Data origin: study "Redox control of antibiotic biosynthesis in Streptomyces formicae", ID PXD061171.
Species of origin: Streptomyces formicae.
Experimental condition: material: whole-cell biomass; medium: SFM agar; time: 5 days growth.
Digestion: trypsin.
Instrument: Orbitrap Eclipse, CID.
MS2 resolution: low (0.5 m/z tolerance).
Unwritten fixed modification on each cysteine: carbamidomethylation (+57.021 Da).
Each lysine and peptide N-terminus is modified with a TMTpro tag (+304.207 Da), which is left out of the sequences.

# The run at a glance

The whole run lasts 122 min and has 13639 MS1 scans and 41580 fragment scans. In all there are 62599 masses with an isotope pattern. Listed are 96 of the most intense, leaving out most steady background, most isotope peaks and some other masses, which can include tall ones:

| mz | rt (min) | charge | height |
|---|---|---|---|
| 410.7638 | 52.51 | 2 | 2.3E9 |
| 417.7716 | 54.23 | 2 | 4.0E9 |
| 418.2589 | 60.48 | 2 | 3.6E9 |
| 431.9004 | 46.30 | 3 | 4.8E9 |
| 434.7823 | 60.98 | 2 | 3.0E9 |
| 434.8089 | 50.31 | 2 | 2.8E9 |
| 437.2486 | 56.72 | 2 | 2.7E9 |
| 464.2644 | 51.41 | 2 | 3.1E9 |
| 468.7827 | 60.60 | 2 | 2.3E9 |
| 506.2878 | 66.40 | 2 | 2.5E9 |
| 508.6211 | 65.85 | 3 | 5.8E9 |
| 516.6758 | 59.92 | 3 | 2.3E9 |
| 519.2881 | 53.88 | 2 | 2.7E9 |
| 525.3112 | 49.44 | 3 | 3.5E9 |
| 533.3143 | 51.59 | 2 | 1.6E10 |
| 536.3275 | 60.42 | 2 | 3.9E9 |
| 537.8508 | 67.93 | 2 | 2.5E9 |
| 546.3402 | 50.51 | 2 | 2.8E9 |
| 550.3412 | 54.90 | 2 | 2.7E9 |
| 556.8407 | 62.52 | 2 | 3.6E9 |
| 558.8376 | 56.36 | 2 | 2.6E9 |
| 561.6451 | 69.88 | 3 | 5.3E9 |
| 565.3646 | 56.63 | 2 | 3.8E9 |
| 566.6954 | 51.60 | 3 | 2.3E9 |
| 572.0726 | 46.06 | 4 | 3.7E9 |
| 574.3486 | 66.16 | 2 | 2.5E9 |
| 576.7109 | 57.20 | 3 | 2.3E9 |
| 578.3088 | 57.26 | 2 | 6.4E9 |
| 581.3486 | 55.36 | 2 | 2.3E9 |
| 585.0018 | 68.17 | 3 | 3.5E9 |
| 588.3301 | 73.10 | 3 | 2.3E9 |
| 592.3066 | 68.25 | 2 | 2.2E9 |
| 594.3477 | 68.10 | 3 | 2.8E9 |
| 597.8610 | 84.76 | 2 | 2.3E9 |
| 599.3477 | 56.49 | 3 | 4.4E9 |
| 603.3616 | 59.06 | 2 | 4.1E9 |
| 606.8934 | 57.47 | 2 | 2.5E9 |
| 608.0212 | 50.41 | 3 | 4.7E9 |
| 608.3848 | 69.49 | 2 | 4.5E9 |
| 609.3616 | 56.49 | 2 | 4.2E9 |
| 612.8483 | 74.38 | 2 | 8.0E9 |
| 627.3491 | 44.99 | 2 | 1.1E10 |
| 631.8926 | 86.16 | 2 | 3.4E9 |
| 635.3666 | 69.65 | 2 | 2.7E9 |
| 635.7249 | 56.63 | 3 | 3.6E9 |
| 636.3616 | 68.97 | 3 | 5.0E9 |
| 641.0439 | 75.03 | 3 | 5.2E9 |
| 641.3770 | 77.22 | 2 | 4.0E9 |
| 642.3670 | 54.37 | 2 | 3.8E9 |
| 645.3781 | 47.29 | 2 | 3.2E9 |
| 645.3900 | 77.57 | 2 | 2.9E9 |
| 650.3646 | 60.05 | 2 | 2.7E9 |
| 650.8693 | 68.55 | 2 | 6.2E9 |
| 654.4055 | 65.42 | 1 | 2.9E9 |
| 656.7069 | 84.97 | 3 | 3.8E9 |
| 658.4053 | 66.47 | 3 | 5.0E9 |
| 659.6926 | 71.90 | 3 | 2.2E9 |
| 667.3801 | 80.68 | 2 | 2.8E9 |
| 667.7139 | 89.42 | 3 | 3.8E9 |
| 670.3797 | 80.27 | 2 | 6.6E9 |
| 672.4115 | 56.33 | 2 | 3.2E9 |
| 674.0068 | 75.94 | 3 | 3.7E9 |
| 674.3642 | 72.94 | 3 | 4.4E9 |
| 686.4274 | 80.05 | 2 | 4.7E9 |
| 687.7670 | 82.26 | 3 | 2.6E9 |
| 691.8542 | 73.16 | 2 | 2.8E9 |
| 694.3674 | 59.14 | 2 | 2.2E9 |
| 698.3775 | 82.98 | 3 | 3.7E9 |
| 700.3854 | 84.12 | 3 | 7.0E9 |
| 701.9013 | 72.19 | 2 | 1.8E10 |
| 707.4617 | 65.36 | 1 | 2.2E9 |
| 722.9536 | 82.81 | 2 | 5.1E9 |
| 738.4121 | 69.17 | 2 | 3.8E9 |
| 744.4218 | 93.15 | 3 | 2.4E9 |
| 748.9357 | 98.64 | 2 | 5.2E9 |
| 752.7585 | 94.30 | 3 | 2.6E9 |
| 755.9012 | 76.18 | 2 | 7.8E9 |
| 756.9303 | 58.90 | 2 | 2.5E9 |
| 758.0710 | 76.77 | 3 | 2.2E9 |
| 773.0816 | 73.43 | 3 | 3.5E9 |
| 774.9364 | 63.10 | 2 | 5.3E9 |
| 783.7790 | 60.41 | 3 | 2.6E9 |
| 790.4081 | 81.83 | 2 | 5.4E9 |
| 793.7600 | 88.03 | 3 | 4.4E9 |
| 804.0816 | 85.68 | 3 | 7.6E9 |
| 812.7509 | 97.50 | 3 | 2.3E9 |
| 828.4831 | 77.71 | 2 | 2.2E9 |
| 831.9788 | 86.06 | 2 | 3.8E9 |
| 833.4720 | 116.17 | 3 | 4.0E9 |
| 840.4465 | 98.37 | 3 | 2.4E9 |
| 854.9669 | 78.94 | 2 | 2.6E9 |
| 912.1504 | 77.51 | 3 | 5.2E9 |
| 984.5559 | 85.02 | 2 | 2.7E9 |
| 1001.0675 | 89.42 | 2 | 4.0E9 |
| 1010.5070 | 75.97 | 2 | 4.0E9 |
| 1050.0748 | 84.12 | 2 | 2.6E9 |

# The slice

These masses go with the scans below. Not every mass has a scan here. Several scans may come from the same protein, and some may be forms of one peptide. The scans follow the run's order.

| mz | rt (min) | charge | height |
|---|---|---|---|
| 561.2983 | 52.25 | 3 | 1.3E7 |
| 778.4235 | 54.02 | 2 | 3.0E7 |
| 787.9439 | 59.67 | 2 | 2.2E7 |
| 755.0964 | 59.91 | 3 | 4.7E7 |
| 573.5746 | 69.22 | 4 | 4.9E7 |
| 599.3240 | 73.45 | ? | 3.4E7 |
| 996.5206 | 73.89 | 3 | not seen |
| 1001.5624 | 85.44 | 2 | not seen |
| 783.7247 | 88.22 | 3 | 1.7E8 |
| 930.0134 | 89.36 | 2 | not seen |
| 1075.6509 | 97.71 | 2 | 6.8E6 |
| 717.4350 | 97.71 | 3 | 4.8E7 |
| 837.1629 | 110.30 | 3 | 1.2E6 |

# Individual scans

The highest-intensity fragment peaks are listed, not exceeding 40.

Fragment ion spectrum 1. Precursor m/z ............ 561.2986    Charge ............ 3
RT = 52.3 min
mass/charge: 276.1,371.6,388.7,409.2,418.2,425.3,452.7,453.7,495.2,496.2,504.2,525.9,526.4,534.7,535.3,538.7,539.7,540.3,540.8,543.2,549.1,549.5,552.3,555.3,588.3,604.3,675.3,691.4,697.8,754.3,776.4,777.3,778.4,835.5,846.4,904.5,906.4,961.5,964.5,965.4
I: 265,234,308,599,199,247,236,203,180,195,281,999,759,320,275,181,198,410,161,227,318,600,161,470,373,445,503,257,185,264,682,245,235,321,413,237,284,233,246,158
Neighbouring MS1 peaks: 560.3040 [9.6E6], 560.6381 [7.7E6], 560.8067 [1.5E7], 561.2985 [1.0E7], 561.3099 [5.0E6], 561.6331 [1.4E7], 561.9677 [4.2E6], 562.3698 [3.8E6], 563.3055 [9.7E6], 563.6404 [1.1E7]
Ion assignments:
425.3  y3+ +HLR
588.3  y4+ +Y
675.3  y5+ +S
776.4  y6+ +T
388.7  y6++
904.5  y8+ +GA
452.7  y8++
496.2  y9++ +S
540.3  y10++ +S
691.4  b4+
835.5  b6+ +SG
906.4  b7+ +A
504.2  b8++ +T
697.8  b11++ +SYH
754.3  b12++ +L
409.2  b6-H2O++
495.2  b8-H2O++
538.7  b9-H2O++
418.2  b6++ or b1+
604.3  y11++ or b3+
555.3  precursor-H2O+++
777.3  y6+ iso1
Peptide: LGESSGATSYHLR
Chance of being right: 99%
From: Transcriptional regulator, ArsR family (KY5_3076, A0A291Q9I3)

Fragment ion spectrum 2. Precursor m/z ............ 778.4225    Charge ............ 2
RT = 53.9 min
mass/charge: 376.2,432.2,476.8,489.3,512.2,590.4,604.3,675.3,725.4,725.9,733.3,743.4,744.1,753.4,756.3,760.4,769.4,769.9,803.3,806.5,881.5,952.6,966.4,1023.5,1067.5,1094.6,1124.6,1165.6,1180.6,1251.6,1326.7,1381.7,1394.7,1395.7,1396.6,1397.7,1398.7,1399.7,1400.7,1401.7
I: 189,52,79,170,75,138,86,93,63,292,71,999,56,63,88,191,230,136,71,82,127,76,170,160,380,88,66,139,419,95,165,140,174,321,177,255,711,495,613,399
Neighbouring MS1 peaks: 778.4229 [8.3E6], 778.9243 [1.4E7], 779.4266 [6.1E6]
Ion assignments:
604.3  y6+
675.3  y7+ +A
803.3  y8+ +Q
966.4  y9+ +Y
1067.5  y10+ +T
1180.6  y11+ +L
376.2  b1+ +A
489.3  b2+ +L
590.4  b3+ +T
753.4  b4+ +Y
881.5  b5+ +Q
952.6  b6+ +A
1023.5  b7+ +A
1094.6  b8+ +A
1165.6  b9+ +A
1381.7  b11+ +SE
725.4  a4+
769.4  precursor-H2O++
Peptide: ALTYQAAAASER
Chance of being right: 99%
From: Probable acyl-CoA dehydrogenase fadE25 (KY5_3219, A0A291Q9R5)

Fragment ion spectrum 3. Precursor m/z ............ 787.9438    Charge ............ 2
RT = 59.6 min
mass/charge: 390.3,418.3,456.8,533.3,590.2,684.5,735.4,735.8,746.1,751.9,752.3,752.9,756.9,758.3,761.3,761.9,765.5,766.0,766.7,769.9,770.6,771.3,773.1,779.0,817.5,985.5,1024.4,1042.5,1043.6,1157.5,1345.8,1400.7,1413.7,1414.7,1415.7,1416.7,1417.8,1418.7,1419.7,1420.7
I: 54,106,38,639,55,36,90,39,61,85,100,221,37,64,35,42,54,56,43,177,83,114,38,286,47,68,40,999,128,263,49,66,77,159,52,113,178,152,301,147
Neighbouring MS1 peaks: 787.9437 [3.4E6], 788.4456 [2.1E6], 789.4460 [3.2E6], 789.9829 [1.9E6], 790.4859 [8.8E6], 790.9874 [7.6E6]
Ion assignments:
817.5  y8+
985.5  y10+ +PA
1042.5  y11+ +G
1157.5  y12+ +D
418.3  b1+ +L
533.3  b2+ +D
590.2  b3+ +G
758.3  b5+ +PA
1400.7  b12+
1024.4  y11-H2O+
390.3  a1+
779.0  precursor-H2O++
1043.6  y11+ iso1
Peptide: LDGPATASQLAAR
Chance of being right: 90%
From: Transcriptional regulator, ArsR family (KY5_3076, A0A291Q9I3)

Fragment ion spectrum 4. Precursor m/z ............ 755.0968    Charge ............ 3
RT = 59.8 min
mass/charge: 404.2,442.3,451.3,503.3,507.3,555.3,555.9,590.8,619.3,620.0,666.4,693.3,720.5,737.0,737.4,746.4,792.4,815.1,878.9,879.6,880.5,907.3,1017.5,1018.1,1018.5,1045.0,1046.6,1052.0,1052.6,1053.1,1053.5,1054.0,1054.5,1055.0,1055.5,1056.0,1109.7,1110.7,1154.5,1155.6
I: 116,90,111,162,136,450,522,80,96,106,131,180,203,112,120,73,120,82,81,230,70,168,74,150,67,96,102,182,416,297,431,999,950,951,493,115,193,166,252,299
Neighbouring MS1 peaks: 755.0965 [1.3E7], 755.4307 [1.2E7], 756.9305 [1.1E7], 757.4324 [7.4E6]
Ion assignments:
451.3  y1+ +K
442.3  y2++ +K
1109.7  y4+ +PE
555.3  y4++
590.8  y5++ +A
619.3  y6++ +G
878.9  y11++
507.3  b2+ +SD
792.4  b5+ +EGV
1154.5  b9+
907.3  b12++ +PEK
693.3  b4+ or y7++
1110.7  y4+ iso1
Peptide: SDEGVSFGAPEKK
Chance of being right: 99%
From: Probable acyl-CoA dehydrogenase fadE25 (KY5_3219, A0A291Q9R5)

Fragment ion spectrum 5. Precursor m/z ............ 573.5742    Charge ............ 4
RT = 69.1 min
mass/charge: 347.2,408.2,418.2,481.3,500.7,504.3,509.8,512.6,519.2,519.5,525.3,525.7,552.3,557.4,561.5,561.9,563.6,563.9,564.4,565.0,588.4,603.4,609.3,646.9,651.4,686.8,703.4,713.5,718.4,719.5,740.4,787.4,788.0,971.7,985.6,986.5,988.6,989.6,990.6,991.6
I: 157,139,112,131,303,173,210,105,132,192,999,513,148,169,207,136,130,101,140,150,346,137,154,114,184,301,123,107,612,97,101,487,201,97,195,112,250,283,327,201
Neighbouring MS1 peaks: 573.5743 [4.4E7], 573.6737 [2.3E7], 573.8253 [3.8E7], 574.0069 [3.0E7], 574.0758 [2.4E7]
Ion assignments:
552.3  y2+ +TK
609.3  y3+ +G
646.9  y8++
703.4  y9++ +L
787.4  y11++ +PA
525.3  y11+++
563.9  y12+++ +D
504.3  b3+ +AAG
603.4  b4+ +V
718.4  b5+ +D
500.7  b8++ +PAL
686.8  b11++ +VHH
719.5  b5+ iso1
Peptide: AAGVDPALVHHYFGTK
Chance of being right: 99%
From: TetR family transcriptional regulator (J4032_02815, A0ABY3WDE6)

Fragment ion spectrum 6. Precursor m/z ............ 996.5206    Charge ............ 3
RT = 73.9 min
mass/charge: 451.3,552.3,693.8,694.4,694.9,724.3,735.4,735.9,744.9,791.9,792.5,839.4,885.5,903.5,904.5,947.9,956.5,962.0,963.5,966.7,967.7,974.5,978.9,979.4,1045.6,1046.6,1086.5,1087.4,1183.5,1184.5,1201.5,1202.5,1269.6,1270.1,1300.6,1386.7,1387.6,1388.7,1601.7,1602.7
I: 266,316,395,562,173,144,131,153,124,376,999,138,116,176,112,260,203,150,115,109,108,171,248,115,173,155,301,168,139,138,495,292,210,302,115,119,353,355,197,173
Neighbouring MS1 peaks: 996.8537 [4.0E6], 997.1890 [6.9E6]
Ion assignments:
451.3  y1+ +K
552.3  y2+ +T
724.3  y4+ +GD
839.4  y5+ +D
1086.5  y7+ +SC
1201.5  y8+ +D
1300.6  y9+ +V
1387.6  y10+ +S
1601.7  y12+ +TL
903.5  b6+
974.5  b7+ +A
1045.6  b8+ +A
1386.7  b12+
693.8  b12++
744.9  b13++ +T
1183.5  y8-H2O+
956.5  b7-H2O+
735.4  b13-H2O++
791.9  b14-H2O++
904.5  b6+ iso1
1087.4  y7+ iso1
1202.5  y8+ iso1
1388.7  y10+ iso1
1602.7  y12+ iso1
Peptide: VTPSTIAAGGQVTLSVDSCDGDTK
Chance of being right: 99%
From: Putative lipoprotein (KY5_7418c, A0A291QLP2)

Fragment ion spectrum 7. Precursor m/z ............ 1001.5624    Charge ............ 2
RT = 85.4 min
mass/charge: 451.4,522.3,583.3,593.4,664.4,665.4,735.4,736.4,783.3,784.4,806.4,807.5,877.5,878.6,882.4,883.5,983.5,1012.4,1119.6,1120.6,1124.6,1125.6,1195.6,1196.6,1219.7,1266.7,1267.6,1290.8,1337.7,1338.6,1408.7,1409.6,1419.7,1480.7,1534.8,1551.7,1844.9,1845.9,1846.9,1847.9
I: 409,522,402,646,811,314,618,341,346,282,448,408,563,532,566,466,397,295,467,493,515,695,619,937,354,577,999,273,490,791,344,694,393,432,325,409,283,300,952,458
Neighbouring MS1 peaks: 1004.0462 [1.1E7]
Ion assignments:
451.4  y1+ +K
522.3  y2+ +A
593.4  y3+ +A
664.4  y4+ +A
735.4  y5+ +A
806.4  y6+ +A
877.5  y7+ +A
1119.6  y9+ +EL
583.3  b2+ +YD
783.3  b4+ +EA
882.4  b5+ +V
1124.6  b7+ +EL
1195.6  b8+ +A
1266.7  b9+ +A
1337.7  b10+ +A
1408.7  b11+ +A
983.5  a6+
665.4  y4+ iso1
736.4  y5+ iso1
Peptide: YDEAVELAAAAAAK selected as M+1
Chance of being right: 90%
From: Aldehyde dehydrogenase (KY5_1575c, A0A291Q520)

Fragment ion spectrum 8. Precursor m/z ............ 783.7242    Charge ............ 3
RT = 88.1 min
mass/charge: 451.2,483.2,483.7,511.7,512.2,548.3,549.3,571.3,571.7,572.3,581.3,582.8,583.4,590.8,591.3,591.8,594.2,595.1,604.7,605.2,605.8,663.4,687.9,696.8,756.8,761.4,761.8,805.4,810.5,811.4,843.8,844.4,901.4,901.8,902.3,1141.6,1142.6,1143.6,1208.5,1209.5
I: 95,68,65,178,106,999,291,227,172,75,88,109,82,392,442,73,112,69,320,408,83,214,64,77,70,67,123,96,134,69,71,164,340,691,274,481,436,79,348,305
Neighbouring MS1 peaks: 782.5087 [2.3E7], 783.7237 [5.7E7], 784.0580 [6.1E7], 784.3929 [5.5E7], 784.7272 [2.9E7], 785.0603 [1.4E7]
Ion assignments:
451.2  y1+ +K
548.3  y2+ +P
663.4  y3+ +D
810.5  y4+ +F
1141.6  y7+ +PSF
571.3  y7++
581.3  b2+ +FE
805.4  b4+ +SH
483.2  b5++ +C
511.7  b6++ +G
1208.5  b7+ +W
605.2  b7++
696.8  b9++ +PS
844.4  b11++ +FF
901.8  b12++ +D
687.9  b9-H2O++
761.4  b10-H2O++
549.3  y2+ iso1
811.4  y4+ iso1
1142.6  y7+ iso1
1209.5  b7+ iso1
Peptide: FESHCGWPSFFDPK
Chance of being right: 99%
From: peptide-methionine (R)-S-oxide reductase (KY5_6259, A0A291QIC4)

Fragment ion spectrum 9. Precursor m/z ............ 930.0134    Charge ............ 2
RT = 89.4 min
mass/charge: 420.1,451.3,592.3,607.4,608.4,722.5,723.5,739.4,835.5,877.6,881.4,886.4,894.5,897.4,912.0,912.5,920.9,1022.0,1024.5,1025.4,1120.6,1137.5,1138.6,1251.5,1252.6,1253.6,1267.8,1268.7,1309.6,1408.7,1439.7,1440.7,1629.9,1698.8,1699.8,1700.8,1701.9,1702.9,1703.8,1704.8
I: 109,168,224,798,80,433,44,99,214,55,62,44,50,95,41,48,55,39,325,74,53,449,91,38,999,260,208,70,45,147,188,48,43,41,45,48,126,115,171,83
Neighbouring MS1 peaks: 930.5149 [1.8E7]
Ion assignments:
451.3  y1+ +K
607.4  y3+ +GV
722.5  y4+ +N[Deamidated]
835.5  y5+ +L
1267.8  y8+ +FWV
1439.7  y10+ +GD
420.1  b1+ +D
592.3  b3+ +GD
739.4  b4+ +F
1024.5  b6+ +WV
1137.5  b7+ +L
1252.6  b8+ +N[Deamidated]
1309.6  b9+ +G
1408.7  b10+ +V
897.4  a5+
920.9  precursor-H2O++
608.4  y3+ iso1
723.5  y4+ iso1
1025.4  b6+ iso1
1138.6  b7+ iso1
1253.6  b8+ iso1
1268.7  y8+ iso1
1440.7  y10+ iso1
Peptide: DGDFWVLN[Deamidated]GVK
Chance of being right: 99%
From: Probable acyl-CoA dehydrogenase fadE25 (KY5_3219, A0A291Q9R5)

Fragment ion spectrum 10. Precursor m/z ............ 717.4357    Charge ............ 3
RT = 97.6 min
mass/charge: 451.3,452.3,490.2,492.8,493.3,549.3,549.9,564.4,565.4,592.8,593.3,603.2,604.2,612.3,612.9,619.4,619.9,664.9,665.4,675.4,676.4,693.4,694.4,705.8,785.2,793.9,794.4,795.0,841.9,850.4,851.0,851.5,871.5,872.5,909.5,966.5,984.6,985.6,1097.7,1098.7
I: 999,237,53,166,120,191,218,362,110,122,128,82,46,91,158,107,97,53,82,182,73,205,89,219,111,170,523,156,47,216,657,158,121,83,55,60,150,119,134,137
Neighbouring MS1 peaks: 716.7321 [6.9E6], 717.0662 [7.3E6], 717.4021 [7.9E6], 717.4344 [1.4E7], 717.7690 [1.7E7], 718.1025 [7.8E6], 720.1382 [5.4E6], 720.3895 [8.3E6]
Ion assignments:
451.3  y1+ +K
564.4  y2+ +L
693.4  y3+ +E
909.5  y5+ +SE
966.5  y6+ +G
675.4  b4+
871.5  b6+ +PV
984.6  b7+ +I
492.8  b7++
1097.7  b8+ +L
549.9  b8++
593.3  b9++ +S
665.4  b11++ +GS
794.4  b13++ +EE
850.4  b14++ +L
612.3  b10-H2O++
452.3  y1+ iso1
565.4  y2+ iso1
694.4  y3+ iso1
872.5  b6+ iso1
985.6  b7+ iso1
Peptide: LGSLPVILSGSEELK
Chance of being right: 99%
From: Probable acyl-CoA dehydrogenase fadE25 (KY5_3219, A0A291Q9R5)

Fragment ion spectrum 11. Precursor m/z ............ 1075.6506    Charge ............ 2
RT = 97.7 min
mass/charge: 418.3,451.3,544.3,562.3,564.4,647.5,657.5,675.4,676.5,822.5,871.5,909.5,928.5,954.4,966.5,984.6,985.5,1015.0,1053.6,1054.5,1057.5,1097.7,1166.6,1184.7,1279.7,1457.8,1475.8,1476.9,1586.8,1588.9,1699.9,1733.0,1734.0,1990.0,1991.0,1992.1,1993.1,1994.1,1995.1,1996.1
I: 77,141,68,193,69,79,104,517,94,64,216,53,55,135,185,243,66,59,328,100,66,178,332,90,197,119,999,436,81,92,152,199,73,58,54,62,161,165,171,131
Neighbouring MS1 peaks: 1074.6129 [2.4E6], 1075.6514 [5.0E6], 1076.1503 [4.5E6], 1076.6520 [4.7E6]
The same neutral mass as scan 10, at another charge and at about the same time. Shared peaks include scan 10's b4+, b6+, b7+, b8+, y1+, y2+, y5+ and y6+.
Ion assignments:
451.3  y1+ +K
564.4  y2+ +L
822.5  y4+ +EE
909.5  y5+ +S
966.5  y6+ +G
1053.6  y7+ +S
1166.6  y8+ +L
1279.7  y9+ +I
1475.8  y11+ +PV
1588.9  y12+ +L
1733.0  y14+ +GS
418.3  b1+ +L
562.3  b3+ +GS
675.4  b4+ +L
871.5  b6+ +PV
984.6  b7+ +I
1097.7  b8+ +L
1184.7  b9+ +S
1457.8  b12+ +GSE
1586.8  b13+ +E
1699.9  b14+ +L
544.3  b3-H2O+
657.5  b4-H2O+
647.5  a4+
676.5  b4+ iso1
985.5  b7+ iso1
1054.5  y7+ iso1
1476.9  y11+ iso1
1734.0  y14+ iso1
Peptide: LGSLPVILSGSEELK
Chance of being right: 99%
From: Probable acyl-CoA dehydrogenase fadE25 (KY5_3219, A0A291Q9R5)

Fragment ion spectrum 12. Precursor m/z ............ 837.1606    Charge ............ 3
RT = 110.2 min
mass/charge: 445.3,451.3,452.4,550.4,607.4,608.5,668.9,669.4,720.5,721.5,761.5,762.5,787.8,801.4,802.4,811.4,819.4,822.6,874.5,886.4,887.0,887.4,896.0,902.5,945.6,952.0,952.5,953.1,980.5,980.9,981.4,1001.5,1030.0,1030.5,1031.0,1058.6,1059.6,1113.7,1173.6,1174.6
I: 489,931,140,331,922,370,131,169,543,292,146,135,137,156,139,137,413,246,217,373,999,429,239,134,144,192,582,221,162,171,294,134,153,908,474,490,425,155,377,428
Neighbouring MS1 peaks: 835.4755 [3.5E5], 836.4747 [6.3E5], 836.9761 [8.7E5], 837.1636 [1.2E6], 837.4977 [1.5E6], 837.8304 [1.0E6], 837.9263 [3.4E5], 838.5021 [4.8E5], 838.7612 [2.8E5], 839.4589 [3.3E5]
Ion assignments:
451.3  y1+ +K
550.4  y2+ +V
607.4  y3+ +G
720.5  y4+ +L
668.9  y10++
761.5  b4+
874.5  b5+ +I
945.6  b6+ +A
1058.6  b7+ +L
1173.6  b8+ +D
896.0  b14++
952.5  b15++ +L
980.9  b16++ +G
1030.5  b17++ +V
886.4  b14-H2O++
452.4  y1+ iso1
608.5  y3+ iso1
721.5  y4+ iso1
Peptide: VDELIALDPITGTFLGVK
Chance of being right: 99%
From: Uncharacterized protein (KY5_0425, A0A291Q1P0)

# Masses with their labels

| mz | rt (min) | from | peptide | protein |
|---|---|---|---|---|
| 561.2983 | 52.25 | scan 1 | LGESSGATSYHLR | Transcriptional regulator, ArsR family (A0A291Q9I3) |
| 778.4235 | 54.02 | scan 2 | ALTYQAAAASER | Probable acyl-CoA dehydrogenase fadE25 (A0A291Q9R5) |
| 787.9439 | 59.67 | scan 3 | LDGPATASQLAAR | Transcriptional regulator, ArsR family (A0A291Q9I3) |
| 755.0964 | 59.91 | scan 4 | SDEGVSFGAPEKK | Probable acyl-CoA dehydrogenase fadE25 (A0A291Q9R5) |
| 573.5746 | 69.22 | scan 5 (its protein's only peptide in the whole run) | AAGVDPALVHHYFGTK | TetR family transcriptional regulator (A0ABY3WDE6) (rests on one peptide) |
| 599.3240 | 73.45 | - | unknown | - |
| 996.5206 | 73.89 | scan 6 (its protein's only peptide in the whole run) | VTPSTIAAGGQVTLSVDSCDGDTK | Putative lipoprotein (A0A291QLP2) (rests on one peptide) |
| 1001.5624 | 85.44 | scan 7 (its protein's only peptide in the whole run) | YDEAVELAAAAAAK selected as M+1 | Aldehyde dehydrogenase (A0A291Q520) (rests on one peptide) |
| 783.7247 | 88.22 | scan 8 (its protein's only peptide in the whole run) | FESHCGWPSFFDPK | peptide-methionine (R)-S-oxide reductase (A0A291QIC4) (rests on one peptide) |
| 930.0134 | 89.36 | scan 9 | DGDFWVLN[Deamidated]GVK | Probable acyl-CoA dehydrogenase fadE25 (A0A291Q9R5) |
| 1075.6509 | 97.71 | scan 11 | LGSLPVILSGSEELK | Probable acyl-CoA dehydrogenase fadE25 (A0A291Q9R5) |
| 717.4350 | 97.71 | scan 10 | LGSLPVILSGSEELK | Probable acyl-CoA dehydrogenase fadE25 (A0A291Q9R5) |
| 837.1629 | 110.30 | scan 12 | VDELIALDPITGTFLGVK | Uncharacterized protein (A0A291Q1P0) |

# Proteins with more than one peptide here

- Scans 1 and 3: 2 peptides of Transcriptional regulator, ArsR family (KY5_3076, A0A291Q9I3). These scans cover residues 37-62 of its 201 residues.
- Scans 2, 4, 9, 10 and 11: 4 peptides of Probable acyl-CoA dehydrogenase fadE25 (KY5_3219, A0A291Q9R5). These scans cover residues 82-96, 133-143, 178-190 and 286-297 of its 368 residues.